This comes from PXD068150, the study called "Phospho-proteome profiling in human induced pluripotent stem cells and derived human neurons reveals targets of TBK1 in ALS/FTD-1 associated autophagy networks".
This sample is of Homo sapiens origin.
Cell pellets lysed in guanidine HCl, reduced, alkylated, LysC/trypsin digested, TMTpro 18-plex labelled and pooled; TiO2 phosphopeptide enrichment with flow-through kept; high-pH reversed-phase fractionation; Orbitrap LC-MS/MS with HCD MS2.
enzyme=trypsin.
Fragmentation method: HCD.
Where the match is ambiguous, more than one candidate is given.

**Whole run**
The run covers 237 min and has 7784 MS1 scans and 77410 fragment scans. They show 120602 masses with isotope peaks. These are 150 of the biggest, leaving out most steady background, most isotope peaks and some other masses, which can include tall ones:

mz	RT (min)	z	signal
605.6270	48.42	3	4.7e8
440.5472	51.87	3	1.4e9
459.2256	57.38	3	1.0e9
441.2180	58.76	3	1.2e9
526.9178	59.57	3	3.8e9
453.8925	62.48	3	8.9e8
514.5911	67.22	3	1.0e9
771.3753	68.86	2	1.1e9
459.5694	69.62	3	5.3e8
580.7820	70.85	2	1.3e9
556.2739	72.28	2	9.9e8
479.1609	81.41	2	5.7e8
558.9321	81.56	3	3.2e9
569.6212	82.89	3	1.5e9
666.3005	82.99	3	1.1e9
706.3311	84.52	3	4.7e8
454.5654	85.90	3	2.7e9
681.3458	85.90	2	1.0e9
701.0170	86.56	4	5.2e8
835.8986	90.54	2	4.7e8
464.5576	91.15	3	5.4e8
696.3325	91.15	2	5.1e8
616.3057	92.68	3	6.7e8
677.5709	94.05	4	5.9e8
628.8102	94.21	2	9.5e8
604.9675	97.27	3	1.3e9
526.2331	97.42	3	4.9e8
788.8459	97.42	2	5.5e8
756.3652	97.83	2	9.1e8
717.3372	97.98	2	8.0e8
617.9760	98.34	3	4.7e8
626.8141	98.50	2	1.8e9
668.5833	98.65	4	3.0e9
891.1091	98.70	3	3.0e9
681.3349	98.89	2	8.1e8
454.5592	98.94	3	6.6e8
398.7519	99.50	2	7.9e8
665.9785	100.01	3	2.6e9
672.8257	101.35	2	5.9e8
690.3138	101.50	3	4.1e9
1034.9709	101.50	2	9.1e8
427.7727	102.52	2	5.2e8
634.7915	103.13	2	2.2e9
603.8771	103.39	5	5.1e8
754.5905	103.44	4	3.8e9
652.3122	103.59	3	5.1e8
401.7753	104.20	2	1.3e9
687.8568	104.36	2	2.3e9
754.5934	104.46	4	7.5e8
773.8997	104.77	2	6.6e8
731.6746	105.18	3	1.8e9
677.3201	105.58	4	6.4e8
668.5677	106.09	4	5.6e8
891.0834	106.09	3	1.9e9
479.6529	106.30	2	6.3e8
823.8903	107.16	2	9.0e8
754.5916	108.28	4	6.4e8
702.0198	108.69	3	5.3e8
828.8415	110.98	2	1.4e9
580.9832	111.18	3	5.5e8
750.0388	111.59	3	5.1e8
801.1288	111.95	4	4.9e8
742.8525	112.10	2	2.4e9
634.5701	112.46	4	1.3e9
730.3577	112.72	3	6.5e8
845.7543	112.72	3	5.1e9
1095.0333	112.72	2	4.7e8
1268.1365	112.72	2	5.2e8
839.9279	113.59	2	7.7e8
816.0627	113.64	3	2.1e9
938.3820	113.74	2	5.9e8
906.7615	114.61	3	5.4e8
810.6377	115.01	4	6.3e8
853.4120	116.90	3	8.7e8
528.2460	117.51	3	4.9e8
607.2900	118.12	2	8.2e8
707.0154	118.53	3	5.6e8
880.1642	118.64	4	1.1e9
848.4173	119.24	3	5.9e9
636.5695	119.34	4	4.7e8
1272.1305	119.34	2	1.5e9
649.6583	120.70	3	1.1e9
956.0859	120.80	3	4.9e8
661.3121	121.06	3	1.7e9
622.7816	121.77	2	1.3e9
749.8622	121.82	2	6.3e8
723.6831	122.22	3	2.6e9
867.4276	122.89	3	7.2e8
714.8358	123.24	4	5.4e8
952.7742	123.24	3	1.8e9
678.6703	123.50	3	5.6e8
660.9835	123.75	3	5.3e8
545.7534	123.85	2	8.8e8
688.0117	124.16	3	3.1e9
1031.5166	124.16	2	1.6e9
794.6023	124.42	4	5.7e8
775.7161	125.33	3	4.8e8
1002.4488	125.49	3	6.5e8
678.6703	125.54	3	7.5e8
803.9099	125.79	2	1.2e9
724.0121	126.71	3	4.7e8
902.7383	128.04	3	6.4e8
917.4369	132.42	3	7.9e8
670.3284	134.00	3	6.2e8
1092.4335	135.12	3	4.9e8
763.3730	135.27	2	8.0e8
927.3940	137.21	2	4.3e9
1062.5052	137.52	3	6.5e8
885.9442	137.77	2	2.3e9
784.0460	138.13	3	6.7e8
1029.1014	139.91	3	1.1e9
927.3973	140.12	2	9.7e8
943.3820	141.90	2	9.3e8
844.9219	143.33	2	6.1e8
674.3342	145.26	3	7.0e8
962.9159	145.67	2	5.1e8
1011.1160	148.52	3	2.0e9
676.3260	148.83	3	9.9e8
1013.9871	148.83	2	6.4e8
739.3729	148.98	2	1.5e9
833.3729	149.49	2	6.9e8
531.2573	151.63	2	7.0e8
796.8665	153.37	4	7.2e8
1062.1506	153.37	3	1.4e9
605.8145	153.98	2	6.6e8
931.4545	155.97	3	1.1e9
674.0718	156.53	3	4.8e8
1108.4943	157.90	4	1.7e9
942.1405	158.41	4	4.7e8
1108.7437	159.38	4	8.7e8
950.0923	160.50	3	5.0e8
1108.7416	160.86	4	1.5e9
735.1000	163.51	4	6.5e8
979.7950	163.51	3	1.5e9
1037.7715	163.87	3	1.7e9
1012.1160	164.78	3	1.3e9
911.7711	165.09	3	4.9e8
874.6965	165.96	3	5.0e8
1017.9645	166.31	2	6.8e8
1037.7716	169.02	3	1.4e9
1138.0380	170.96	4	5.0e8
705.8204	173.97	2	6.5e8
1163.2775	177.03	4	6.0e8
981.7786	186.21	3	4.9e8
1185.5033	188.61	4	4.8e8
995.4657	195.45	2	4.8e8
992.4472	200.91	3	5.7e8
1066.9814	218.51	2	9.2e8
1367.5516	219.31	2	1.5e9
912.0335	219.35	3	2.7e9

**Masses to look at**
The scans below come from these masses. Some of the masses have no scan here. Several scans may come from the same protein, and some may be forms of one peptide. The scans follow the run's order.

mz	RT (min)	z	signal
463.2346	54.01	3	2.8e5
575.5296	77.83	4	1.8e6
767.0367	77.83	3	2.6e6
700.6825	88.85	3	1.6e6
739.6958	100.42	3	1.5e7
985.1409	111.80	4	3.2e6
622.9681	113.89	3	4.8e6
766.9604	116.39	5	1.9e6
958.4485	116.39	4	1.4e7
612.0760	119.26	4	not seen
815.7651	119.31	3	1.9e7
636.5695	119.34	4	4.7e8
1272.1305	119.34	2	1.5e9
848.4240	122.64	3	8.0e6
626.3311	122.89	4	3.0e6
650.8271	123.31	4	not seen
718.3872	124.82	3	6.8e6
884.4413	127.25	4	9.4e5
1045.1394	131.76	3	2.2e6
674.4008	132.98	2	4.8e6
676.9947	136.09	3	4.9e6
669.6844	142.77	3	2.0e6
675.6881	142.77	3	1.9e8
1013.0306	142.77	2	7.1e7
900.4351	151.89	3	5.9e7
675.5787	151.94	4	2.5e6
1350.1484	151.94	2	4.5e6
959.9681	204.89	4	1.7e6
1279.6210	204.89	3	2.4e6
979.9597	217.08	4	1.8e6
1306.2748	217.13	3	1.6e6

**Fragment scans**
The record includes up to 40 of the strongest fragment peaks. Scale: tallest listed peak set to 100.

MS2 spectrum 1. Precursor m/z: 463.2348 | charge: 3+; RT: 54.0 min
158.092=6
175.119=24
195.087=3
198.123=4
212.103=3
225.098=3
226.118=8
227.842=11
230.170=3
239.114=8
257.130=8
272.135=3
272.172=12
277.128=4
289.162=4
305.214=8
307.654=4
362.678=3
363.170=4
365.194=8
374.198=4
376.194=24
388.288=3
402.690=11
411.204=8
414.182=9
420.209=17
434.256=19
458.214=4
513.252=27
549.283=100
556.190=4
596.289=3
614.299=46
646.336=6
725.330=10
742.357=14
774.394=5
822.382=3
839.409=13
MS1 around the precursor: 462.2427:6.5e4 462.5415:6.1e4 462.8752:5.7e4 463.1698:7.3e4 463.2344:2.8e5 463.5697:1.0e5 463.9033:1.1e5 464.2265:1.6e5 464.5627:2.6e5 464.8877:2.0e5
Suggested sequence: [+304.2071]-EDPQTHSNR
Estimated probability: 99%
Alternative assignments: nothing close
Source protein: Heat shock protein HSP 90-beta (HSP90AB1, P08238)
Interpreted peaks:
ion	m/z
b2	549.283
y5	614.299
y4	513.252
y1	175.119
y3	376.194
b1	434.256
y7^2+	420.209
y6	742.357
y7	839.409
y6-NH3	725.330
internal TH	239.114
y4^2+	257.130
y7-H2O^2+	411.204
whole tag	305.214
internal PQ	226.118
y1-NH3	158.092
b3	646.336
b4	774.394
y2	289.162
internal PQ-CO	198.123
y5^2+	307.654
y6-NH3^2+	363.170
y5-H2O	596.289
y7-NH3	822.382
y6-H2O^2+	362.678
internal HS	225.098
y2-NH3	272.135

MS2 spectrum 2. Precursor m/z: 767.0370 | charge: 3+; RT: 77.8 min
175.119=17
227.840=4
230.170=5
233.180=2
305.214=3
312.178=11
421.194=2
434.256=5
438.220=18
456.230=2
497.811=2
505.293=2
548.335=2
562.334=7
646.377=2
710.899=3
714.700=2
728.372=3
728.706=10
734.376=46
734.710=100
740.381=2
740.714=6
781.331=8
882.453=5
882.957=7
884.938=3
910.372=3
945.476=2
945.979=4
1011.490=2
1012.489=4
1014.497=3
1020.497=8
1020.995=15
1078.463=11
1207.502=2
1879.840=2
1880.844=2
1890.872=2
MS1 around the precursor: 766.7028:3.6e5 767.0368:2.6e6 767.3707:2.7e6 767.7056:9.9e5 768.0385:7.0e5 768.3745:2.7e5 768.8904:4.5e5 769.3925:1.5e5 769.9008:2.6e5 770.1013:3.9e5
Suggested sequence: [+304.2071]-EAGK[+304.2071]EPAEGGGGDGS[+79.9663]HR
Estimated probability: 99%
Alternative assignments: nothing close
Source protein: Synaptic vesicle membrane protein VAT-1 homolog-like (VAT1L, Q9HCJ6)
Interpreted peaks:
ion	m/z
prec-H3PO4^3+ 13C	734.710
prec-H3PO4^3+	734.376
y4-H3PO4	438.220
y1	175.119
y12-H3PO4	1078.463
y2	312.178
y9-H3PO4	781.331
b13^2+ 13C	882.957
b5^2+	562.334
b1	434.256
b13^2+	882.453
b15-H3PO4^2+ 13C	945.979
b8^2+	710.899
y10-H3PO4	910.372
whole tag	305.214
b7^2+	646.377
b15-H3PO4^2+	945.476
y13-H3PO4	1207.502
b4^2+	497.811
b2	505.293

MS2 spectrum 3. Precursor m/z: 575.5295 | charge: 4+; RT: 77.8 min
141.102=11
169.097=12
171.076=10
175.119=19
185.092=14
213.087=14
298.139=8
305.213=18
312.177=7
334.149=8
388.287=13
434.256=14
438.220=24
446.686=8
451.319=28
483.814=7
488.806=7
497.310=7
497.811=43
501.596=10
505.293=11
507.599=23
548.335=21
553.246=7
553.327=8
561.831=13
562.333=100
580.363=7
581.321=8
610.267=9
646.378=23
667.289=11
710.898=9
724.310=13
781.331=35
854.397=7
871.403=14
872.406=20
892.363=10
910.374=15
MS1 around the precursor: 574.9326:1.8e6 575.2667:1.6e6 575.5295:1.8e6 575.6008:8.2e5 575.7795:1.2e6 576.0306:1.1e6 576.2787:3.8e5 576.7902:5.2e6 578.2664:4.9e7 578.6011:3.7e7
The same neutral mass as scan 2, at another charge and at about the same time. Shared peaks include scan 2's b1, b2, b4^2+, b5^2+, b7^2+, b8^2+, y1 and y2.
Suggested sequence: [+304.2071]-EAGK[+304.2071]EPAEGGGGDGS[+79.9663]HR
Estimated probability: 99%
Alternative assignments: nothing close
Source protein: Synaptic vesicle membrane protein VAT-1 homolog-like (VAT1L, Q9HCJ6)
Interpreted peaks:
ion	m/z
b5^2+	562.333
b4^2+	497.811
y9-H3PO4	781.331
y4-H3PO4	438.220
b7^2+	646.378
y1	175.119
whole tag	305.213
y10-H3PO4	910.374
b1	434.256
y8-H3PO4	724.310
internal PA	169.097
y7-H3PO4	667.289
b2	505.293
internal PA-CO	141.102
y6-H3PO4	610.267
b8^2+	710.898
y7-H3PO4^2+	334.149
internal EPA	298.139
b5-H2O^2+	553.327
y2	312.177
y5-H3PO4	553.246
b4-H2O^2+	488.806

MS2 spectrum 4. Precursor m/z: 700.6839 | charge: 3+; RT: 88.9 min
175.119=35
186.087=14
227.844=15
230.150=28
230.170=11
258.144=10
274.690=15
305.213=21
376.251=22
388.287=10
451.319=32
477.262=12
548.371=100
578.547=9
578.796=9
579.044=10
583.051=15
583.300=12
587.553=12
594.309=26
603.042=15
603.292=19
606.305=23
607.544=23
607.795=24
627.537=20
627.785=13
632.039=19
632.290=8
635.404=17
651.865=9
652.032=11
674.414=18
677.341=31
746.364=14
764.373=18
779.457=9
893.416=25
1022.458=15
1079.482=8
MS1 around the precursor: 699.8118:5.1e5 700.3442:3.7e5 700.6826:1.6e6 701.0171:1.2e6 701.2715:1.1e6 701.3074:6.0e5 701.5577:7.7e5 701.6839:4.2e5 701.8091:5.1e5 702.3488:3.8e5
Suggested sequence: [+304.2071]-GDEASEEGQNGSSPK[+304.2071]
Estimated probability: 99%
Alternative assignments: nothing close
Source protein: Alpha-adducin (ADD1, P35611)
Interpreted peaks:
ion	m/z
y2	548.371
y1	451.319
b4	677.341
b6	893.416
b3	606.305
whole tag	305.213
b5	764.373
y3	635.404
y2^2+	274.690
b7	1022.458
internal GQ	186.087
b5-H2O	746.364
b2	477.262
y5	779.457
b8	1079.482

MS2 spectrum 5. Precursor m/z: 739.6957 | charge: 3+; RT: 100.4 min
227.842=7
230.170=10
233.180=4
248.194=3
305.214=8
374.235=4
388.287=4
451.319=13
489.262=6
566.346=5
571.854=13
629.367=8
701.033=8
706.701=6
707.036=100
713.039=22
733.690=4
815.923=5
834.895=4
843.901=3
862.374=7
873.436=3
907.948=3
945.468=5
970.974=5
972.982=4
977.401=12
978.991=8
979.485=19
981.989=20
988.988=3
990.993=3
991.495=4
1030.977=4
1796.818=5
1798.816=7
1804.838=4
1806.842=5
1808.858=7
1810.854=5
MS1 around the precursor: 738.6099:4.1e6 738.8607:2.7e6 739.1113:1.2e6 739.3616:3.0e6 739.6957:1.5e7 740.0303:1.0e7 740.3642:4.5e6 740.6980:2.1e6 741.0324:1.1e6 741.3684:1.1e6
Suggested sequence: [+304.2071]-S[+79.9663]DEEDDSGK[+304.2071]DK[+304.2071]
Estimated probability: 99%
Alternative assignments: nothing close
Source protein: Heat shock protein HSP 90-beta (HSP90AB1, P08238) (or a close relative)
Interpreted peaks:
ion	m/z
prec-H3PO4^3+	707.036
y5^2+	571.854
y1	451.319
b6-H3PO4	977.401
y6^2+	629.367
whole tag	305.214
b5-H3PO4	862.374
b2-H3PO4	489.262
y9^2+	815.923
y2	566.346
prec-H2O^3+	733.690
b10-H3PO4^2+	834.895
y10^2+	873.436

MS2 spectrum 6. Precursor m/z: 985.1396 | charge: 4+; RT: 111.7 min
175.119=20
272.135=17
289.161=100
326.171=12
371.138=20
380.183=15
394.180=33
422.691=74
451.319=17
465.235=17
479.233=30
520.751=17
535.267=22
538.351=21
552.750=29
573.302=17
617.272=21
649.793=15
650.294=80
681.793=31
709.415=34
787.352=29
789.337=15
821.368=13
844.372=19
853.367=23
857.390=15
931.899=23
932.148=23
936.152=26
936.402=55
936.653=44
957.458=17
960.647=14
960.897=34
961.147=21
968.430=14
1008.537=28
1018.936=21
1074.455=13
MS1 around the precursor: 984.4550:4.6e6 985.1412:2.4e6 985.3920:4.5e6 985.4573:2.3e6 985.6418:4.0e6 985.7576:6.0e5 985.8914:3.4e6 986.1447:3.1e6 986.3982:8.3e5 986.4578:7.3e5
Suggested sequence: [+304.2071]-DDDHGLM[+15.9949]EESQQYC[+57.0215]GS[+79.9663]S[+79.9663]EEDHGNQGNSK[+304.2071]
Estimated probability: 70%
Alternative assignments: [+304.2071]-DDDHGLM[+15.9949]EESQQY[+79.9663]C[+57.0215]GSS[+79.9663]EEDHGNQGNSK[+304.2071] (prob. 10%); [+304.2071]-DDDHGLM[+15.9949]EESQQY[+79.9663]C[+57.0215]GS[+79.9663]SEEDHGNQGNSK[+304.2071] (prob. 10%)
Source protein: Zinc finger protein 483 (ZNF483, Q8TF39)
Interpreted peaks, assuming the first:
ion	m/z
b3	650.294
b5^2+	422.691
y4	709.415
prec-H3PO4^4+ 13C	960.897
b4^2+	394.180
b9^2+	681.793
b6^2+	479.233
b4	787.352
b7^2+	552.750
y7	1008.537
b12^2+	853.367
b2	535.267
b8^2+	617.272
y2	538.351
prec-H3PO4^4+ 13C2	961.147
b5	844.372
b6	957.458
y8^2+	573.302
y1	451.319
b11^2+	789.337
prec-H3PO4^4+	960.647

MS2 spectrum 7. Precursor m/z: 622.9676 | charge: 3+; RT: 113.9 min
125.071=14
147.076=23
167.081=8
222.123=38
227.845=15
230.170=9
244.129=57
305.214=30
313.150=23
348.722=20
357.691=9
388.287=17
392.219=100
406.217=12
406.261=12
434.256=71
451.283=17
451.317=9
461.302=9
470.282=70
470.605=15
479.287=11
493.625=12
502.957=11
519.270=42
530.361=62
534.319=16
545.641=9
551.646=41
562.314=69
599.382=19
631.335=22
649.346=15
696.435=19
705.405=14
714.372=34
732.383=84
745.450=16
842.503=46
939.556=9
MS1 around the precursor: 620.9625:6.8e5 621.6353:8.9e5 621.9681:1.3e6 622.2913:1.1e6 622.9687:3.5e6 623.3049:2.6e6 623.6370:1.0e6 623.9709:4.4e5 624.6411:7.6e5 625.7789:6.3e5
Suggested sequence: [+304.2071]-EQST[+79.9663]PPK[+304.2071]S[+79.9663]PQ
Estimated probability: 98%
Alternative assignments: nothing close
Source protein: La-related protein 4B (LARP4B, Q92615)
Interpreted peaks:
ion	m/z
b4-H3PO4	732.383
b1	434.256
y6-H3PO4^2+	470.282
b2	562.314
internal PK[+304.2071]	530.361
y2	244.129
y5-H3PO4	842.503
y6^2+	519.270
whole tag	305.214
y1	147.076
y3-H3PO4	313.150
b3-H2O	631.335
y4-H3PO4	745.450
a2	534.319
b3	649.346
a1	406.261
y6-H3PO4	939.556

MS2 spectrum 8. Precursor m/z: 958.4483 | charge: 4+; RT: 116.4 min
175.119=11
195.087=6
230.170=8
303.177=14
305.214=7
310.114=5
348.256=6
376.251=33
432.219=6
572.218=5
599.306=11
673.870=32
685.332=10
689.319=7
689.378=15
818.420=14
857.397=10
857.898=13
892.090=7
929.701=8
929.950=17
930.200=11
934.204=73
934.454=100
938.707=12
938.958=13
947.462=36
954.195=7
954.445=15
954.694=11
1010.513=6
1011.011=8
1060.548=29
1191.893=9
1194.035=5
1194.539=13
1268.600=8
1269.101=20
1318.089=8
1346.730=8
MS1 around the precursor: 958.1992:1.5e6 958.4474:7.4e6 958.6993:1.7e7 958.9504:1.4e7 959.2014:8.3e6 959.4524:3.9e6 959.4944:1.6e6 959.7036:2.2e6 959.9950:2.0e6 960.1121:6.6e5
Suggested sequence: [+304.2071]-APSEEELHGDQTDFGQGSQS[+79.9663]PQK[+304.2071]QEEQR
Estimated probability: 70%
Alternative assignments: [+304.2071]-APSEEELHGDQTDFGQGS[+79.9663]QSPQK[+304.2071]QEEQR (prob. 20%)
Source protein: Protein phosphatase Slingshot homolog 3 (SSH3, Q8TE77)
Interpreted peaks, assuming the first:
ion	m/z
b6	947.462
b1	376.251
y8^2+	673.870
b7	1060.548
y20-H3PO4^2+ 13C	1269.101
b4	689.378
prec-NH3^4+ 13C	954.445
b5	818.420
y2	303.177
b13^2+ 13C	857.898
b20-H3PO4^2+ 13C	1194.539
prec-NH3^4+ 13C2	954.694
b8^2+	599.306
y1	175.119
b13^2+	857.397
b10^2+	685.332
y15-H3PO4^2+ 13C	1011.011
y20-H3PO4^2+	1268.600
y8	1346.730
y5	689.319
whole tag	305.214
prec-NH3^4+	954.195
y3	432.219
a1	348.256
internal HG	195.087
y15-H3PO4^2+	1010.513
internal PSEEE	572.218
internal HGD	310.114
b20-H3PO4^2+	1194.035

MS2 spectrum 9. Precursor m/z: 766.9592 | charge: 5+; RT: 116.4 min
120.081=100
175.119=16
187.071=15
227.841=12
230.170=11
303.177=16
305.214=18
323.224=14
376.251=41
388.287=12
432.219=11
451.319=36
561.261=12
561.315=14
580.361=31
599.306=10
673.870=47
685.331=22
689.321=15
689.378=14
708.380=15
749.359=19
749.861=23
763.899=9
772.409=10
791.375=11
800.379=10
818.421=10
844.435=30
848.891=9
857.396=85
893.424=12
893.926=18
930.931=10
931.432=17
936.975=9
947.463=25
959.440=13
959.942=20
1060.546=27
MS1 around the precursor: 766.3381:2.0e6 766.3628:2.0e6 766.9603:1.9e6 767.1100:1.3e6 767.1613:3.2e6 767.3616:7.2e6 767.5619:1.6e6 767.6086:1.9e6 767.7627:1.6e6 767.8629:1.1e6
Suggested sequence: [+304.2071]-APSEEELHGDQTDFGQGSQS[+79.9663]PQK[+304.2071]QEEQR
Estimated probability: 98%
Alternative assignments: nothing close
Source protein: Protein phosphatase Slingshot homolog 3 (SSH3, Q8TE77)
Interpreted peaks:
ion	m/z
imm(F)	120.081
b13^2+	857.396
y8^2+	673.870
b1	376.251
y12-H3PO4^2+	844.435
b7	1060.546
b6	947.463
b11^2+ 13C	749.861
b10^2+	685.331
b15^2+ 13C	959.942
b11^2+	749.359
y12^2+ 13C	893.926
whole tag	305.214
b14^2+ 13C	931.432
y1	175.119
y2	303.177
y9-H3PO4^2+	708.380
y5	689.321
b4	689.378
y6^2+	561.315
b15^2+	959.440
y4	561.261
y12^2+	893.424
b12-NH3^2+	791.375
y3	432.219
b14^2+	930.931
b5	818.421
b8^2+	599.306
y10-H3PO4^2+	772.409
b13-NH3^2+	848.891
y14-H3PO4^2+	936.975

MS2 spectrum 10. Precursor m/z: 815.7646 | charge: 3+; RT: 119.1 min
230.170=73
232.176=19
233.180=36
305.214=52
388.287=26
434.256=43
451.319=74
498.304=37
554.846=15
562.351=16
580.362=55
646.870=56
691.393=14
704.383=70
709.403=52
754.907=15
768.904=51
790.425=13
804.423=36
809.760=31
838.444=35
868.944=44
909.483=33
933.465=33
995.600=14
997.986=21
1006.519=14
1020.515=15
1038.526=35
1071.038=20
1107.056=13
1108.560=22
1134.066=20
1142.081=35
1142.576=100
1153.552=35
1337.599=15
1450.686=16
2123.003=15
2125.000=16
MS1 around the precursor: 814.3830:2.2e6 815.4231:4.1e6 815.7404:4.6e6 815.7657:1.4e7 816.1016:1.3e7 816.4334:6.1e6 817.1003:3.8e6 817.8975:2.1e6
Suggested sequence: [+304.2071]-EK[+304.2071]EIS[-18.0106]DDEAEEEK[+304.2071]
Estimated probability: 85%
Alternative assignments: [+304.2071]-EK[+304.2071]EISD[-18.0106]DEAEEEK[+304.2071] (prob. 5%)
Source protein: Heat shock protein HSP 90-beta (HSP90AB1, P08238)
Interpreted peaks, assuming the first:
ion	m/z
y1	451.319
b7^2+	704.383
b6^2+	646.870
y2	580.362
whole tag	305.214
y3	709.403
b8^2+	768.904
b10^2+	868.944
b1	434.256
b3^2+	498.304
b9^2+	804.423
y6	1038.526
y7	1153.552
y4	838.444
y5	909.483
b11^2+	933.465
prec-H2O^3+	809.760
b12^2+	997.986
y10	1450.686
y2-H2O	562.351
y6-H2O	1020.515
b4^2+	554.846
y9	1337.599
y3-H2O	691.393
y12^2+	1006.519
b3	995.600

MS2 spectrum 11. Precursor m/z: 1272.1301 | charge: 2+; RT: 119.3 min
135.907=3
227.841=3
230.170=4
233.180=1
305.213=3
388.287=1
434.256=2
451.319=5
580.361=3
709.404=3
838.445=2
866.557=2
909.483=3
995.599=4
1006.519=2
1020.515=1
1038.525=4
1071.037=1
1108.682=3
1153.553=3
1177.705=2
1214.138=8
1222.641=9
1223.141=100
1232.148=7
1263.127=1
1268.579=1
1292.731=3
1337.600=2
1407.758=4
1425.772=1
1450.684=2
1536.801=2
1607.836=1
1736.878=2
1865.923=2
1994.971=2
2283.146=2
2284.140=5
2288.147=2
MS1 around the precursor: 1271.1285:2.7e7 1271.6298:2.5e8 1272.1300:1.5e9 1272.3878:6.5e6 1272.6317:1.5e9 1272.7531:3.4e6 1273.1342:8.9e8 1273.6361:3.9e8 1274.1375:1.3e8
Compared with scan 10, this peptide measures about 97.97 Da heavier. Shared peaks include that scan's b3, y1, y2, y3, y4, y5, y6 and y7.
Suggested sequence: [+304.2071]-EK[+304.2071]EIS[+79.9663]DDEAEEEK[+304.2071]
Estimated probability: 99%
Alternative assignments: nothing close
Source protein: Heat shock protein HSP 90-beta (HSP90AB1, P08238)
Interpreted peaks:
ion	m/z
prec-H3PO4^2+	1223.141
y1	451.319
b3	995.599
b7-H3PO4	1407.758
y6	1038.525
b6-H3PO4	1292.731
y7	1153.553
y2	580.361
b4	1108.682
y3	709.404
whole tag	305.213
y5	909.483
b2	866.557
b5-H3PO4	1177.705
b12-H3PO4	1994.971
y9-H3PO4	1337.600
b1	434.256
y10-H3PO4	1450.684
y4	838.445
y12-H3PO4^2+	1006.519
b10-H3PO4	1736.878
b11-H3PO4	1865.923
b8-H3PO4	1536.801
prec-H2O^2+	1263.127
y6-H2O	1020.515
y8	1268.579
b9-H3PO4	1607.836

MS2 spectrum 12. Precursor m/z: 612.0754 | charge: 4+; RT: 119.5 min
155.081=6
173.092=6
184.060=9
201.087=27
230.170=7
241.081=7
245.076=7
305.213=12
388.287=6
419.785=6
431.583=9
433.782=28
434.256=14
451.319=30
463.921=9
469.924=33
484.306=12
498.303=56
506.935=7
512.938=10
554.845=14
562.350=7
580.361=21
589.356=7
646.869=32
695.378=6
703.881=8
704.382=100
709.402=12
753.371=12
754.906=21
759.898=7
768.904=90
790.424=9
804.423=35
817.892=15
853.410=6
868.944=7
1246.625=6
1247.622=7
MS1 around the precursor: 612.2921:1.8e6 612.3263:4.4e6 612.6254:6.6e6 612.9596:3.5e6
The same neutral mass as scan 10, in a different charge state and at about the same time. Recurring here: scan 10's b6^2+, b7^2+, b8^2+, b9^2+, b10^2+, y1, y2 and y3.
Suggested sequence: [+304.2071]-EK[+304.2071]EIS[-18.0106]DDEAEEEK[+304.2071]
Estimated probability: 90%
Alternative assignments: nothing close
Source protein: Heat shock protein HSP 90-beta (HSP90AB1, P08238)
Interpreted peaks:
ion	m/z
b7^2+	704.382
b8^2+	768.904
b3^2+	498.303
b9^2+	804.423
b6^2+	646.869
y1	451.319
b2^2+	433.782
internal EA	201.087
y2	580.361
b1	434.256
b4^2+	554.845
y3	709.402
whole tag	305.213
b8-H2O^2+	759.898
y2-H2O	562.350
b10^2+	868.944
internal DE	245.076
b5^2+	589.356
internal EA-CO	173.092
b7-H2O^2+	695.378

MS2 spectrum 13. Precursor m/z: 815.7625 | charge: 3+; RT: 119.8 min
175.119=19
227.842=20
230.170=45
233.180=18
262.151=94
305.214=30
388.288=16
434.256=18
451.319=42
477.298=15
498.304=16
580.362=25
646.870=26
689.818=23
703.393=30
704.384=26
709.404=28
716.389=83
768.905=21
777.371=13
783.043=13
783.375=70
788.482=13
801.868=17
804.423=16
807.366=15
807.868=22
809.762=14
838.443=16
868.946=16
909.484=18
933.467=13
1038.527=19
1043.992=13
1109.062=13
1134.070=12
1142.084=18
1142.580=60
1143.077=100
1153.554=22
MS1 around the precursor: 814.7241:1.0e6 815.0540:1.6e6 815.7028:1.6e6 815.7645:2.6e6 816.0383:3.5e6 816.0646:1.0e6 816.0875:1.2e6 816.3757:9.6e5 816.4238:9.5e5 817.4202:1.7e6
The same precursor as scan 10. Recurring here: scan 10's b11^2+, y1, y2, y3, y4, y5, y6 and y7.
Suggested sequence: [+304.2071]-EK[+304.2071]EIS[-18.0106]DDEAEEEK[+304.2071]
Estimated probability: 80%
Alternative assignments: [+304.2071]-EK[+304.2071]EISD[-18.0106]DEAEEEK[+304.2071] (prob. 5%)
Source protein: Heat shock protein HSP 90-beta (HSP90AB1, P08238)
Interpreted peaks, assuming the first:
ion	m/z
y1	451.319
whole tag	305.214
y3	709.404
b6^2+	646.870
b7^2+	704.384
y2	580.362
y7	1153.554
b8^2+	768.905
y6	1038.527
b1	434.256
y5	909.484
b10^2+	868.946
b3^2+	498.304
y4	838.443
b9^2+	804.423
prec-H2O^3+	809.762
b11^2+	933.467

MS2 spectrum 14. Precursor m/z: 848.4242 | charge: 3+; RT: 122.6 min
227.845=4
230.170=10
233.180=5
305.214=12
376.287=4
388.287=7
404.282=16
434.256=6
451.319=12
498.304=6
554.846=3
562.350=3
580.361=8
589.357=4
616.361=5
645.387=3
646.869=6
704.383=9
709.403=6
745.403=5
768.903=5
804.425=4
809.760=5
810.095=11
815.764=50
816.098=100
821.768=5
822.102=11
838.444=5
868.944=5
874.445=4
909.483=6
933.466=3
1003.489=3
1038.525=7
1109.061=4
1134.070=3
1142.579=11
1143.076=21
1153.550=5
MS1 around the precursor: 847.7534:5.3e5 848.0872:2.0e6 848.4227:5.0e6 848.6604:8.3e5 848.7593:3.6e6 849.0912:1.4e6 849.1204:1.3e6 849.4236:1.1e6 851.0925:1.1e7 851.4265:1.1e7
Same neutral mass as scan 11, at another charge, but 3 min later. Shared peaks include scan 11's b1, y1, y2, y3, y4, y5, y6 and y7.
Suggested sequence: [+304.2071]-EK[+304.2071]EIS[+79.9663]DDEAEEEK[+304.2071]
Estimated probability: 99%
Alternative assignments: nothing close
Source protein: Heat shock protein HSP 90-beta (HSP90AB1, P08238)
Interpreted peaks:
ion	m/z
prec-H3PO4^3+ 13C	816.098
prec-H3PO4^3+	815.764
y1	451.319
whole tag	305.214
b7-H3PO4^2+	704.383
y2	580.361
y6	1038.525
y3	709.403
b6-H3PO4^2+	646.869
y5	909.483
b1	434.256
b3^2+	498.304
y4	838.444
b10-H3PO4^2+	868.944
y7	1153.550
b8-H3PO4^2+	768.903
b5-H3PO4^2+	589.357
b9-H3PO4^2+	804.425
b11-H3PO4^2+	933.466
y2-H2O	562.350
b4^2+	554.846

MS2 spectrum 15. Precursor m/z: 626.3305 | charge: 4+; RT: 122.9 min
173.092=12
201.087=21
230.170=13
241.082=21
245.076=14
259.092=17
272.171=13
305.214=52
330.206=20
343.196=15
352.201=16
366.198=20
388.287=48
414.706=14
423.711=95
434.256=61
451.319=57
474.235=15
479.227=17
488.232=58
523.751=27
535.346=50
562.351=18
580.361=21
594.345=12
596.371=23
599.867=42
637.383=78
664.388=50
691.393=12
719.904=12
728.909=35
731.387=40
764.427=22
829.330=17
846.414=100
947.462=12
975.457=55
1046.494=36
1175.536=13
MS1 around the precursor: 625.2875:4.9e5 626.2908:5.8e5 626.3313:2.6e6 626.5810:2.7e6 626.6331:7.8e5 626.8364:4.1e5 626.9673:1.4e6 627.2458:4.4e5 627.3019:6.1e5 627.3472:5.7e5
Suggested sequence: [+304.2071]-EIS[-18.0106]DDEAEEEK[+304.2071]GEK[+304.2071]
Estimated probability: 80%
Alternative assignments: [+304.2071]-EISD[-18.0106]DEAEEEK[+304.2071]GEK[+304.2071] (prob. 5%)
Source protein: Heat shock protein HSP 90-beta (HSP90AB1, P08238) (or a close relative)
Interpreted peaks, assuming the first:
ion	m/z
b5	846.414
y3	637.383
b1	434.256
y1	451.319
b6	975.457
whole tag	305.214
y4^2+	535.346
y6^2+	664.388
y5^2+	599.867
b4	731.387
b7	1046.494
y7^2+	728.909
y8^2+	764.427
internal EA	201.087
internal EE-H2O	241.082
y2	580.361
y2-H2O	562.351
internal EE	259.092
internal DE	245.076
b8	1175.536
internal EEK[+304.2071]	691.393
internal EA-CO	173.092
y7-H2O^2+	719.904
a6	947.462

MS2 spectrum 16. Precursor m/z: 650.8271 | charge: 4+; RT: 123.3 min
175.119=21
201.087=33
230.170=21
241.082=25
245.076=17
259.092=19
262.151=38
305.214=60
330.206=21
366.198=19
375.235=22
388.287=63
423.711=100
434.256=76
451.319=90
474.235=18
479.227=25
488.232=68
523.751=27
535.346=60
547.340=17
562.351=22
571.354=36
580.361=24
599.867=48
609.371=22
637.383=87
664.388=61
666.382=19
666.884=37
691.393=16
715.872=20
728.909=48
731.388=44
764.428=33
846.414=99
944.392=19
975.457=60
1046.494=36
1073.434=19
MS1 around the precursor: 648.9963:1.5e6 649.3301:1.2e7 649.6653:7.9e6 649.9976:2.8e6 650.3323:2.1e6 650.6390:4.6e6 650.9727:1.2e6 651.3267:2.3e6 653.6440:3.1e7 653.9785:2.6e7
Suggested sequence: [+304.2071]-EIS[+79.9663]DDEAEEEK[+304.2071]GEK[+304.2071]
Estimated probability: 99%
Alternative assignments: nothing close
Source protein: Heat shock protein HSP 90-beta (HSP90AB1, P08238) (or a close relative)
Interpreted peaks:
ion	m/z
b5-H3PO4	846.414
y1	451.319
y3	637.383
b1	434.256
y6^2+	664.388
whole tag	305.214
b6-H3PO4	975.457
y4^2+	535.346
y7^2+	728.909
y5^2+	599.867
b4-H3PO4	731.388
b7-H3PO4	1046.494
internal EA	201.087
y8^2+	764.428
internal EE-H2O	241.082
y2	580.361
y2-H2O	562.351
internal EE	259.092
b5	944.392
b6	1073.434
internal DE	245.076
b2	547.340
internal EEK[+304.2071]	691.393

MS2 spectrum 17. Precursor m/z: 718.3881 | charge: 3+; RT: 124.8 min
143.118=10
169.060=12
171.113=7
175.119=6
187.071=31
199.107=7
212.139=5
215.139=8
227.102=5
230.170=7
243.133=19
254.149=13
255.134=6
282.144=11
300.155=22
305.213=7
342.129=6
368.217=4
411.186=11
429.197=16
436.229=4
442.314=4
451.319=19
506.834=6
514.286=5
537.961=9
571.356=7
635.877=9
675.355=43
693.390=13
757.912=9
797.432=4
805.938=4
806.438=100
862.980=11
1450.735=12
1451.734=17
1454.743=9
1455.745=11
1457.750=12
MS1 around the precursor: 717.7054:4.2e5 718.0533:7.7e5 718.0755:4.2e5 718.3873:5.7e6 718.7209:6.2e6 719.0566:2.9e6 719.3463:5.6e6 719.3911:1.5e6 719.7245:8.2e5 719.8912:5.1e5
Suggested sequence: EGLELPEDEEEK[+304.2071]K[+304.2071]
Estimated probability: 99%
Alternative assignments: nothing close
Source protein: Heat shock protein HSP 90-beta (HSP90AB1, P08238) (or a close relative)
Interpreted peaks:
ion	m/z
y8^2+	806.438
b2	187.071
b3	300.155
y1	451.319
internal LE	243.133
b4	429.197
y6^2+	693.390
b2-H2O	169.060
b4-H2O	411.186
b3-H2O	282.144
y9^2+	862.980
internal GL-CO	143.118
y5^2+	635.877
y7^2+	757.912
internal LE-CO	215.139
internal GL	171.113
whole tag	305.213
internal PE-CO	199.107
y4^2+	571.356
y3^2+	506.834
internal PED	342.129
internal PE	227.102
y2^2+	442.314
y8-H2O^2+	797.432

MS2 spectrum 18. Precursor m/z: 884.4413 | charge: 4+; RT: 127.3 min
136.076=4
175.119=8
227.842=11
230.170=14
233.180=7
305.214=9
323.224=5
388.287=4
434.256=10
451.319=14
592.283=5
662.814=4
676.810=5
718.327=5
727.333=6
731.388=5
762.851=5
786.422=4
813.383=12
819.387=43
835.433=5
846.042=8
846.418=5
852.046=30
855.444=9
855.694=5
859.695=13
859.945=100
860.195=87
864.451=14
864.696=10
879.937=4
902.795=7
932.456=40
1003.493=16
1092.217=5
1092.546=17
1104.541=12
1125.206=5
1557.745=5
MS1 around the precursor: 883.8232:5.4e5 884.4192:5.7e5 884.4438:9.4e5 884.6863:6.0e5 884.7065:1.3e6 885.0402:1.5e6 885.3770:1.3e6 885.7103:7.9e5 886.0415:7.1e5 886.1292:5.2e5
Suggested sequence: [+304.2071]-EIS[+79.9663]DDEAEEEK[+304.2071]GEK[+304.2071]EEEDK[+304.2071]
Estimated probability: 65%
Alternative assignments: nothing close
Source protein: Heat shock protein HSP 90-beta (HSP90AB1, P08238) (or a close relative), if the peptide is right
Interpreted peaks:
ion	m/z
prec-H3PO4^4+	859.945
prec-H3PO4^4+ 13C	860.195
y1	451.319
y14^3+	864.451
b1	434.256
whole tag	305.214
y15^3+	902.795
b4-H3PO4	731.388
b5-H3PO4	846.418
y8^2+	786.422
prec-H2O^4+	879.937

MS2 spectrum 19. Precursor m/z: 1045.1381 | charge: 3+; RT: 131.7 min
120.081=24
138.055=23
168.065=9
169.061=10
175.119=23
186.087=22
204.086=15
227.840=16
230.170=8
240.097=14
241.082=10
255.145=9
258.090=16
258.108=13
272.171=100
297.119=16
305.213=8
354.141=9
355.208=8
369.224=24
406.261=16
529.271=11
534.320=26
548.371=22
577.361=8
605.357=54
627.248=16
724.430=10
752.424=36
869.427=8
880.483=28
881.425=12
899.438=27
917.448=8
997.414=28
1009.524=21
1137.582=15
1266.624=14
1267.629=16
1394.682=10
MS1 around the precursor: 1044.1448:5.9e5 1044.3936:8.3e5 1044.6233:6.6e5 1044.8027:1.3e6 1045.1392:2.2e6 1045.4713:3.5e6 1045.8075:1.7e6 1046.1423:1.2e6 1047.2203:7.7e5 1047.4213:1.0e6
Suggested sequence: [+304.2071]-TQAFQEQEQGQGQGQGEPC[+57.0215]ISST[+79.9663]PR via the M+1 peak
Estimated probability: 95%
Alternative assignments: nothing close
Source protein: Protein phosphatase Slingshot homolog 3 (SSH3, Q8TE77)
Interpreted peaks:
ion	m/z
y2	272.171
b3	605.357
b4	752.424
b5	880.483
y8	997.414
y8-H3PO4	899.438
b2	534.320
imm(F)	120.081
y1	175.119
internal QG	186.087
b6	1009.524
y5	627.248
b1	406.261
internal PC[+57.0215]	258.090
b8 13C	1267.629
b7	1137.582
internal QE-H2O	240.097
b8	1266.624
internal QE	258.108
y5-H3PO4	529.271
a4	724.430
b9	1394.682
y2-NH3	255.145
y3-H3PO4	355.208
a3	577.361
whole tag	305.213

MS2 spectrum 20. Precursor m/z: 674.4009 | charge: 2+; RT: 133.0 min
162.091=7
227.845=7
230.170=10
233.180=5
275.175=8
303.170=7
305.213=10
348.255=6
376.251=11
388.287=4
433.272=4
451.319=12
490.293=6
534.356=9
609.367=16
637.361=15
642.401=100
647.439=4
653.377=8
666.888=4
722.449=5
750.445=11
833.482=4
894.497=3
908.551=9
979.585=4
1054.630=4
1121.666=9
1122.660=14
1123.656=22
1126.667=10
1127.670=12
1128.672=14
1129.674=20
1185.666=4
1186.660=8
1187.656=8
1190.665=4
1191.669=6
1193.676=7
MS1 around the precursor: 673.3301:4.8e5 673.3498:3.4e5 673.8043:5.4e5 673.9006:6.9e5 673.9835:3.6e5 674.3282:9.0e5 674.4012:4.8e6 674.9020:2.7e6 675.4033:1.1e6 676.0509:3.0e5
Suggested sequence: [+304.2071]-AGGFLM[+15.9949]K[+304.2071]
Estimated probability: 90%
Alternative assignments: nothing close
Source protein: Phosphoglycerate kinase 1 (PGK1, P00558)
Interpreted peaks:
ion	m/z
prec-CH4SO^2+	642.401
a4	609.367
b4	637.361
y1	451.319
b1	376.251
b5	750.445
whole tag	305.213
y2-CH4SO	534.356
y6-CH4SO	908.551
b3	490.293
a1	348.255
a5	722.449
b6-CH4SO	833.482
y3-CH4SO	647.439
b2	433.272

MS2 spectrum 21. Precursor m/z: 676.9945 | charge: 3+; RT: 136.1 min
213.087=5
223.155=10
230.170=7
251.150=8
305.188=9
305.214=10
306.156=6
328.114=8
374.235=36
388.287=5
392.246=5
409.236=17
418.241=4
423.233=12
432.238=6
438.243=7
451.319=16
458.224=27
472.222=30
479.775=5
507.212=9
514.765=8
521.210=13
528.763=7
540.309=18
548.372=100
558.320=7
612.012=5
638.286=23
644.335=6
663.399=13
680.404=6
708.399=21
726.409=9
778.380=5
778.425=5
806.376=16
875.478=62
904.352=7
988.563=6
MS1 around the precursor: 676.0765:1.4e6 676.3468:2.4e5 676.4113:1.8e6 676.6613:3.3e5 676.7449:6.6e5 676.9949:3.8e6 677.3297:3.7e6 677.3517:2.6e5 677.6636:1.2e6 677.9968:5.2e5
Suggested sequence: [+304.2071]-S[+79.9663]PS[+79.9663]PAHLPDDPK[+304.2071]
Estimated probability: 99%
Alternative assignments: nothing close
Source protein: La-related protein 4B (LARP4B, Q92615)
Interpreted peaks:
ion	m/z
y2	548.372
y5	875.478
b3-H3PO4	638.286
b5-H3PO4	806.376
y1	451.319
b6^2+	521.210
y3	663.399
whole tag	305.214
internal HL-CO	223.155
internal HL	251.150
internal PDD	328.114
b7-H3PO4^2+	528.763
b5	904.352
y5^2+	438.243
internal PAH	306.156
prec-H3PO4^3+	644.335
y6	988.563
y4	778.425
internal PD	213.087

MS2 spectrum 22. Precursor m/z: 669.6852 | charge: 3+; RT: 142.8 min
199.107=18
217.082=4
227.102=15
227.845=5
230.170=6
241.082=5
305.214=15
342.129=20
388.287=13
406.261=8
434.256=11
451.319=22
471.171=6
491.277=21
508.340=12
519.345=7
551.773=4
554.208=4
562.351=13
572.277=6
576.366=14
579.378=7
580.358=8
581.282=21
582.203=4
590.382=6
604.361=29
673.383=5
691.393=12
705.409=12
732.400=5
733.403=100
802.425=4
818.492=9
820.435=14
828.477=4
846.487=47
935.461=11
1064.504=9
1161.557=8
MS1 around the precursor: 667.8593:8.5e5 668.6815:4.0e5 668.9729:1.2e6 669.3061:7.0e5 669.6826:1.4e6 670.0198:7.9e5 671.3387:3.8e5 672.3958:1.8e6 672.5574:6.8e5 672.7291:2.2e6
Suggested sequence: [+304.2071]-EGLELPEDEE[-18.0106]EK[+304.2071]
Estimated probability: 70%
Alternative assignments: [+304.2071]-EGLELPEDEEE[-18.0106]K[+304.2071] (prob. 20%)
Source protein: Heat shock protein HSP 90-beta (HSP90AB1, P08238) (or a close relative)
Interpreted peaks, assuming the first:
ion	m/z
b4	733.403
b5	846.487
b3	604.361
y1	451.319
y7^2+	581.282
b2	491.277
internal PED	342.129
internal PE-CO	199.107
internal PE	227.102
whole tag	305.214
y4	820.435
a3	576.366
y2-H2O	562.351
y3	691.393
a4	705.409
b1	434.256
y5	935.461
y6	1064.504
a5	818.492
y7	1161.557
a1	406.261
y2	580.358
internal PEDE	471.171
y7-H2O^2+	572.277
internal EE[-18.0106]	241.082
y3-H2O	673.383
y4-H2O	802.425
internal PEDEE[-18.0106]	582.203
b5-H2O	828.477

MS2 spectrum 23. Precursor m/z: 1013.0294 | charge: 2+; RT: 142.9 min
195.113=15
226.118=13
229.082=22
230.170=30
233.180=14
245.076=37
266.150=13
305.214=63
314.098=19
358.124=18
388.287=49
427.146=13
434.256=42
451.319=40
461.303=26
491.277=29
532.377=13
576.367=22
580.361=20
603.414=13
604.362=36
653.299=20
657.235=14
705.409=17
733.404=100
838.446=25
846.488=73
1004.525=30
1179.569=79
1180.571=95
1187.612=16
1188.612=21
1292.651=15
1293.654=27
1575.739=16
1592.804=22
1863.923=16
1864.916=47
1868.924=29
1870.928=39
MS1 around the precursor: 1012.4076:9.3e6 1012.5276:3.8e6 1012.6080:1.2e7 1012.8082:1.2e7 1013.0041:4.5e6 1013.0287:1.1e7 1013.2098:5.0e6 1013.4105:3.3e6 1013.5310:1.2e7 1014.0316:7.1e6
Suggested sequence: [+304.2071]-EGLELPEDEEEK[+304.2071]
Estimated probability: 99%
Alternative assignments: nothing close
Source protein: Heat shock protein HSP 90-beta (HSP90AB1, P08238) (or a close relative)
Interpreted peaks:
ion	m/z
b4	733.404
y7 13C	1180.571
y7	1179.569
b5	846.488
whole tag	305.214
b1	434.256
y1	451.319
internal ED	245.076
b3	604.362
b2	491.277
y4	838.446
a3	576.367
b8 13C	1188.612
y2	580.361
a4	705.409
b8	1187.612
y8	1292.651

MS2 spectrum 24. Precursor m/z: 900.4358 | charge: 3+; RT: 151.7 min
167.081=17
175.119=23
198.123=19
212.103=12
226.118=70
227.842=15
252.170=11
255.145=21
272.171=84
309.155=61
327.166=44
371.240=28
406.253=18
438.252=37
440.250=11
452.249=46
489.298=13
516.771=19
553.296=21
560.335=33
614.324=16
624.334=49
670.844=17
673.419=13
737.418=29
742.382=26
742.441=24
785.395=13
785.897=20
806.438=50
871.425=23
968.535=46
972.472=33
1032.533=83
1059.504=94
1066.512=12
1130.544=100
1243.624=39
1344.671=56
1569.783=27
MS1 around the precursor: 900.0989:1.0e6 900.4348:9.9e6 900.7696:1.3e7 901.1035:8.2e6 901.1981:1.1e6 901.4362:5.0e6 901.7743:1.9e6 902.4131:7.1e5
Suggested sequence: [+304.2071]-M[+15.9949]TAIS[+79.9663]PEPQTLASTEQNEVPR
Estimated probability: 99%
Alternative assignments: nothing close
Source protein: Zinc finger protein 483 (ZNF483, Q8TF39)
Interpreted peaks:
ion	m/z
y10	1130.544
y9	1059.504
y2	272.171
b7-H3PO4	1032.533
internal PQ	226.118
internal PQT-H2O	309.155
y12	1344.671
b5-H3PO4	806.438
b3	624.334
b1	452.249
internal PQT	327.166
y11	1243.624
b3-CH4SO	560.335
y8	972.472
b4	737.418
y3	371.240
y6	742.382
y1	175.119
y7	871.425
b2	553.296
y2-NH3	255.145
y14^2+ 13C	785.897
internal PQ-CO	198.123
y5	614.324
b4-CH4SO	673.419
b2-CH4SO	489.298
y14^2+	785.395
b7-CH4SO	1066.512
internal PQTL	440.250

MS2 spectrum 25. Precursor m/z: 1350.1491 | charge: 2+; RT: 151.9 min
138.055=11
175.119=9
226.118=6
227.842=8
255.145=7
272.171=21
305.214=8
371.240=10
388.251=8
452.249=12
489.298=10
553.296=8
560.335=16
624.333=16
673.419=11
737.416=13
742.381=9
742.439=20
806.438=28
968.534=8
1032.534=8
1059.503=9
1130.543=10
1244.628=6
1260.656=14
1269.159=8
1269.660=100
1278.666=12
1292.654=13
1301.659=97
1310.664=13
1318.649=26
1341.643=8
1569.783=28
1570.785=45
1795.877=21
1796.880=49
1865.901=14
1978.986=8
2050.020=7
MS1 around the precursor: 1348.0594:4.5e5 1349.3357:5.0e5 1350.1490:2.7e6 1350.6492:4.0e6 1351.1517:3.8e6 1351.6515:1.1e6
The same neutral mass as scan 24, in a different charge state and at about the same time. Recurring here: scan 24's b3, b4, y1, y2, y3, y6, y9 and y10.
Suggested sequence: [+304.2071]-M[+15.9949]TAIS[+79.9663]PEPQTLASTEQNEVPR
Estimated probability: 99%
Alternative assignments: nothing close
Source protein: Zinc finger protein 483 (ZNF483, Q8TF39)
Interpreted peaks:
ion	m/z
b5-H3PO4	806.438
y2	272.171
y16	1795.877
b3-CH4SO	560.335
b3	624.333
b4	737.416
b1	452.249
b4-CH4SO	673.419
y10	1130.543
y3	371.240
b2-CH4SO	489.298
y6	742.381
y9	1059.503
y1	175.119
prec-NH3^2+	1341.643
b7-H3PO4	1032.534
b2	553.296
whole tag	305.214
y2-NH3	255.145

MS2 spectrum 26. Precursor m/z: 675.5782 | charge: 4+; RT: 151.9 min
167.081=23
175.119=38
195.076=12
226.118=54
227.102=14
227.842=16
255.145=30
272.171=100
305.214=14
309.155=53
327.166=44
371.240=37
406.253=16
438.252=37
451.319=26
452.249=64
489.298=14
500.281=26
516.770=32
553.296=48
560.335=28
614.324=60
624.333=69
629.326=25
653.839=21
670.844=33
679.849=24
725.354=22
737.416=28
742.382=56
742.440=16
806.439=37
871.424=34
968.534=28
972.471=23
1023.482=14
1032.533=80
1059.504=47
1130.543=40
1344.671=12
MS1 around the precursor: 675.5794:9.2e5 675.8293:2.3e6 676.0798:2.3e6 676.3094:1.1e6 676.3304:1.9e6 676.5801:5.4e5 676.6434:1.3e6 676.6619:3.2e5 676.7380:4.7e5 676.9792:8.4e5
The same neutral mass as scan 25, in a different charge state and at about the same time. The peaks in common include that scan's b3, b4, y1, y2, y3, y6, y9 and y10.
Suggested sequence: [+304.2071]-M[+15.9949]TAIS[+79.9663]PEPQTLASTEQNEVPR
Estimated probability: 99%
Alternative assignments: nothing close
Source protein: Zinc finger protein 483 (ZNF483, Q8TF39)
Interpreted peaks:
ion	m/z
y2	272.171
b7-H3PO4	1032.533
b3	624.333
b1	452.249
y5	614.324
y6	742.382
internal PQ	226.118
internal PQT-H2O	309.155
b2	553.296
y9	1059.504
internal PQT	327.166
y10	1130.543
y1	175.119
b5-H3PO4	806.439
y3	371.240
y7	871.424
y2-NH3	255.145
b3-CH4SO	560.335
b4	737.416
y4	500.281
y8	972.471
y6-NH3	725.354
internal PE	227.102
whole tag	305.214
b2-CH4SO	489.298
y12	1344.671

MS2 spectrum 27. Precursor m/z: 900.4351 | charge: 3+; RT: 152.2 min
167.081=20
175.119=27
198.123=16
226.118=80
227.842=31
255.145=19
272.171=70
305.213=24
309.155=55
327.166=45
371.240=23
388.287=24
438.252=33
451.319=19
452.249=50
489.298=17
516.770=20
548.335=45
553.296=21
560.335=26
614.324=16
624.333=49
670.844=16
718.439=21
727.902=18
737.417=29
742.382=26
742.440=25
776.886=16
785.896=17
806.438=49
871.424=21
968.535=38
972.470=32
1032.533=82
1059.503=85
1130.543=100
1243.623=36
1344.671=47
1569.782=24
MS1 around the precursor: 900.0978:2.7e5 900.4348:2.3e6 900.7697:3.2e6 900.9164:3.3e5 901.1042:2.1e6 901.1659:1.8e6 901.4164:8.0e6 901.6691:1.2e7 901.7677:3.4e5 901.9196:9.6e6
The same neutral mass as scan 25, in a different charge state and at about the same time. Recurring here: scan 25's b3, b4, y1, y2, y3, y6, y9 and y10.
Suggested sequence: [+304.2071]-M[+15.9949]TAIS[+79.9663]PEPQTLASTEQNEVPR
Estimated probability: 99%
Alternative assignments: nothing close
Source protein: Zinc finger protein 483 (ZNF483, Q8TF39)
Interpreted peaks:
ion	m/z
y10	1130.543
y9	1059.503
b7-H3PO4	1032.533
internal PQ	226.118
y2	272.171
internal PQT-H2O	309.155
b1	452.249
b5-H3PO4	806.438
b3	624.333
y12	1344.671
internal PQT	327.166
y11	1243.623
y8	972.470
b4	737.417
y1	175.119
b3-CH4SO	560.335
y6	742.382
whole tag	305.213
y3	371.240
y7	871.424
b2	553.296
y2-NH3	255.145
b2-CH4SO	489.298
y14-NH3^2+	776.886
internal PQ-CO	198.123
y5	614.324

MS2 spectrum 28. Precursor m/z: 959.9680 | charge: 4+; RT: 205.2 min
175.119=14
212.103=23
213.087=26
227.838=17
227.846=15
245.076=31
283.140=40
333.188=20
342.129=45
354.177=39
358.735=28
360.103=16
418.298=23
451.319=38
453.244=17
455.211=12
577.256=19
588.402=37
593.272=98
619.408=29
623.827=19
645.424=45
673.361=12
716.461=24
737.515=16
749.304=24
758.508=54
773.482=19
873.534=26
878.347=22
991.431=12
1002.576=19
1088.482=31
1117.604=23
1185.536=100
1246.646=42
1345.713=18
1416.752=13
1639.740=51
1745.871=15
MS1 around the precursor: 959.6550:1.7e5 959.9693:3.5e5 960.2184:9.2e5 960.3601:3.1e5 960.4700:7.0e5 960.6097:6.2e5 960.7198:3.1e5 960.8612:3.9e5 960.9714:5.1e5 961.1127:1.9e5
Suggested sequence: [+304.2071]-LGLGIDEDEVAAEEPNAAVPDEIPPLEGDEDASR
Estimated probability: 99%
Alternative assignments: nothing close
Source protein: Heat shock protein HSP 90-beta (HSP90AB1, P08238)
Interpreted peaks:
ion	m/z
y11	1185.536
y11^2+	593.272
b5	758.508
y15	1639.740
internal PDE	342.129
b4	645.424
b9	1246.646
internal PNA	283.140
internal PNAA	354.177
b3	588.402
y10	1088.482
internal DE	245.076
internal PD	213.087
b6	873.534
y7	749.304
b8	1117.604
internal PN	212.103
b1	418.298
y8	878.347
y3	333.188
y5	577.256
b7	1002.576
b10	1345.713
internal PNAAV	453.244
internal DED	360.103
b14	1745.871
y1	175.119
b11	1416.752
y9	991.431
internal PDEI	455.211

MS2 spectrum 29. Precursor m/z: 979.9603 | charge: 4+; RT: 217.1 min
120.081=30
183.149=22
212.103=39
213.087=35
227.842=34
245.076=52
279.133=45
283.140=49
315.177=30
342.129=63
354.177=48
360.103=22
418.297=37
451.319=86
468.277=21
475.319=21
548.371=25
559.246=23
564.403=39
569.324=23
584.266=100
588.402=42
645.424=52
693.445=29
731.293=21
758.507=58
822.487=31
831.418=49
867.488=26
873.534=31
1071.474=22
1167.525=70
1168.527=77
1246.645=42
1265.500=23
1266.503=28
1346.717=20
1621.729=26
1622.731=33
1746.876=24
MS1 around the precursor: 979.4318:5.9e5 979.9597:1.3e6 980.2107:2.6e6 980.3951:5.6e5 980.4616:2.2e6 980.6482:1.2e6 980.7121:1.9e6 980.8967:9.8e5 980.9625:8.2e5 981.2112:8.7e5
Against scan 28, this peptide measures about 79.97 Da heavier. The peaks in common include that scan's b1, b3, b4, b5, b6 and b9. Moved by the same mass: scan 28's y11 to 1265.500.
Suggested sequence: [+304.2071]-LGLGIDEDEVAAEEPNAAVPDEIPPLEGDEDAS[+79.9663]R
Estimated probability: 90%
Alternative assignments: nothing close
Source protein: Heat shock protein HSP 90-beta (HSP90AB1, P08238)
Interpreted peaks:
ion	m/z
y11-H3PO4^2+	584.266
y11-H3PO4 13C	1168.527
y11-H3PO4	1167.525
internal PDE	342.129
b5	758.507
b4	645.424
internal PNA	283.140
internal PNAA	354.177
b3	588.402
b9	1246.645
b1	418.297
y15-H3PO4 13C	1622.731
b6	873.534
y3-H3PO4	315.177
y11 13C	1266.503
y15-H3PO4	1621.729
y11	1265.500
y5-H3PO4	559.246
internal DED	360.103
y7-H3PO4	731.293
b2	475.319

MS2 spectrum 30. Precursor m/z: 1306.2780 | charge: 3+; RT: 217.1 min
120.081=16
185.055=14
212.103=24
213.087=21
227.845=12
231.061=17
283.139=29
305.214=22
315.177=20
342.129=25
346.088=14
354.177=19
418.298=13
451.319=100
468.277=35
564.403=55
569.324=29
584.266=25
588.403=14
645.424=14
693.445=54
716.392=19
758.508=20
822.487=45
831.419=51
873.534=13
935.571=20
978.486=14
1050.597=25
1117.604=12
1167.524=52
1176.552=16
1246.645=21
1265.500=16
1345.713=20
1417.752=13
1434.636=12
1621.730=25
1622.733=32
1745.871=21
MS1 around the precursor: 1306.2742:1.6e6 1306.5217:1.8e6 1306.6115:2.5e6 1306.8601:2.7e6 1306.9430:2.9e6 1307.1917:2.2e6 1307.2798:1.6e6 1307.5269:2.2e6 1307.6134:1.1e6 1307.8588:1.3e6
Same neutral mass as scan 29, in a different charge state and at about the same time. The peaks in common include scan 29's b1, b3, b4, b5, b6, b9 and y11.
Suggested sequence: [+304.2071]-LGLGIDEDEVAAEEPNAAVPDEIPPLEGDEDAS[+79.9663]R
Estimated probability: 90%
Alternative assignments: nothing close
Source protein: Heat shock protein HSP 90-beta (HSP90AB1, P08238)
Interpreted peaks:
ion	m/z
y11-H3PO4	1167.524
y15-H3PO4 13C	1622.733
internal PNA	283.139
y11-H3PO4^2+	584.266
internal PDE	342.129
y15-H3PO4	1621.730
whole tag	305.214
b9	1246.645
b14	1745.871
b5	758.508
b10	1345.713
y3-H3PO4	315.177
internal PNAA	354.177
y11	1265.500
b4	645.424
b3	588.403
b6	873.534
b1	418.298
b8	1117.604

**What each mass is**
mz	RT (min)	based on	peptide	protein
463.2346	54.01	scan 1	[+304.2071]-EDPQTHSNR	HSP90AB1
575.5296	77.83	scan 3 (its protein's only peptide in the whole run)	[+304.2071]-EAGK[+304.2071]EPAEGGGGDGS[+79.9663]HR	VAT1L (rests on one peptide)
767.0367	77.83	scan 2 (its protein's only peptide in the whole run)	[+304.2071]-EAGK[+304.2071]EPAEGGGGDGS[+79.9663]HR	VAT1L (rests on one peptide)
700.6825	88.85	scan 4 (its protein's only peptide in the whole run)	[+304.2071]-GDEASEEGQNGSSPK[+304.2071]	ADD1 (rests on one peptide)
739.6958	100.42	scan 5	[+304.2071]-S[+79.9663]DEEDDSGK[+304.2071]DK[+304.2071]	HSP90AB1 (or a close relative)
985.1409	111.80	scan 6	[+304.2071]-DDDHGLM[+15.9949]EESQQYC[+57.0215]GS[+79.9663]S[+79.9663]EEDHGNQGNSK[+304.2071] (site uncertain)	ZNF483
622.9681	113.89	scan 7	[+304.2071]-EQST[+79.9663]PPK[+304.2071]S[+79.9663]PQ	LARP4B
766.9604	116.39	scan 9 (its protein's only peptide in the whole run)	[+304.2071]-APSEEELHGDQTDFGQGSQS[+79.9663]PQK[+304.2071]QEEQR	SSH3 (rests on one peptide)
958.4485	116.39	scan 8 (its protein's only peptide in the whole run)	[+304.2071]-APSEEELHGDQTDFGQGSQS[+79.9663]PQK[+304.2071]QEEQR (site uncertain)	SSH3 (rests on one peptide)
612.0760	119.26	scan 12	[+304.2071]-EK[+304.2071]EIS[-18.0106]DDEAEEEK[+304.2071]	HSP90AB1
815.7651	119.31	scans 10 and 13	[+304.2071]-EK[+304.2071]EIS[-18.0106]DDEAEEEK[+304.2071] (site uncertain)	HSP90AB1
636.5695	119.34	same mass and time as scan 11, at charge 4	[+304.2071]-EK[+304.2071]EIS[+79.9663]DDEAEEEK[+304.2071]	HSP90AB1
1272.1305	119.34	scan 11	[+304.2071]-EK[+304.2071]EIS[+79.9663]DDEAEEEK[+304.2071]	HSP90AB1
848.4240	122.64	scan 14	[+304.2071]-EK[+304.2071]EIS[+79.9663]DDEAEEEK[+304.2071]	HSP90AB1
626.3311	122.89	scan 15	[+304.2071]-EIS[-18.0106]DDEAEEEK[+304.2071]GEK[+304.2071] (site uncertain)	HSP90AB1 (or a close relative)
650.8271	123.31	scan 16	[+304.2071]-EIS[+79.9663]DDEAEEEK[+304.2071]GEK[+304.2071]	HSP90AB1 (or a close relative)
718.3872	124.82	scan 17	EGLELPEDEEEK[+304.2071]K[+304.2071]	HSP90AB1 (or a close relative)
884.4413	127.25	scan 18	[+304.2071]-EIS[+79.9663]DDEAEEEK[+304.2071]GEK[+304.2071]EEEDK[+304.2071] (uncertain)	HSP90AB1 (or a close relative), if the peptide is right
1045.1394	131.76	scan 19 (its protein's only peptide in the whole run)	[+304.2071]-TQAFQEQEQGQGQGQGEPC[+57.0215]ISST[+79.9663]PR via the M+1 peak	SSH3 (rests on one peptide)
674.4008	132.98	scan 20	[+304.2071]-AGGFLM[+15.9949]K[+304.2071]	PGK1
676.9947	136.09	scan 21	[+304.2071]-S[+79.9663]PS[+79.9663]PAHLPDDPK[+304.2071]	LARP4B
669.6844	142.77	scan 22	[+304.2071]-EGLELPEDEE[-18.0106]EK[+304.2071] (site uncertain)	HSP90AB1 (or a close relative)
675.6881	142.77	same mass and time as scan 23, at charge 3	[+304.2071]-EGLELPEDEEEK[+304.2071]	HSP90AB1 (or a close relative)
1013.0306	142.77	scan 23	[+304.2071]-EGLELPEDEEEK[+304.2071]	HSP90AB1 (or a close relative)
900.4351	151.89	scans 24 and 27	[+304.2071]-M[+15.9949]TAIS[+79.9663]PEPQTLASTEQNEVPR	ZNF483
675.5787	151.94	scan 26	[+304.2071]-M[+15.9949]TAIS[+79.9663]PEPQTLASTEQNEVPR	ZNF483
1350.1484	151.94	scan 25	[+304.2071]-M[+15.9949]TAIS[+79.9663]PEPQTLASTEQNEVPR	ZNF483
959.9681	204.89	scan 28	[+304.2071]-LGLGIDEDEVAAEEPNAAVPDEIPPLEGDEDASR	HSP90AB1
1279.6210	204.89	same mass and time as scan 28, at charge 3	[+304.2071]-LGLGIDEDEVAAEEPNAAVPDEIPPLEGDEDASR	HSP90AB1
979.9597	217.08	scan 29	[+304.2071]-LGLGIDEDEVAAEEPNAAVPDEIPPLEGDEDAS[+79.9663]R	HSP90AB1
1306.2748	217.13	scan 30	[+304.2071]-LGLGIDEDEVAAEEPNAAVPDEIPPLEGDEDAS[+79.9663]R	HSP90AB1

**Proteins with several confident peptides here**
- Scans 1, 5, 10, 11, 12, 13, 14, 15, 16, 17, 22, 23, 28, 29 and 30: 7 peptides of Heat shock protein HSP 90-beta (HSP90AB1, P08238). These scans cover residues 222-237, 255-265, 539-551, 671-679 and 686-719 of its 724 residues. 4 of the peptides could also come from a close relative. Scan 18 may belong here too.
- Scans 6, 24, 25, 26 and 27: 2 peptides of Zinc finger protein 483 (ZNF483, Q8TF39). These scans cover residues 10-30 and 255-282 of its 744 residues.
- Scans 7 and 21: 2 peptides of La-related protein 4B (LARP4B, Q92615). These scans cover residues 599-610 and 729-738 of its 738 residues.
- Scans 8, 9 and 19: 2 peptides of Protein phosphatase Slingshot homolog 3 (SSH3, Q8TE77). These scans cover residues 68-95 and 616-640 of its 659 residues.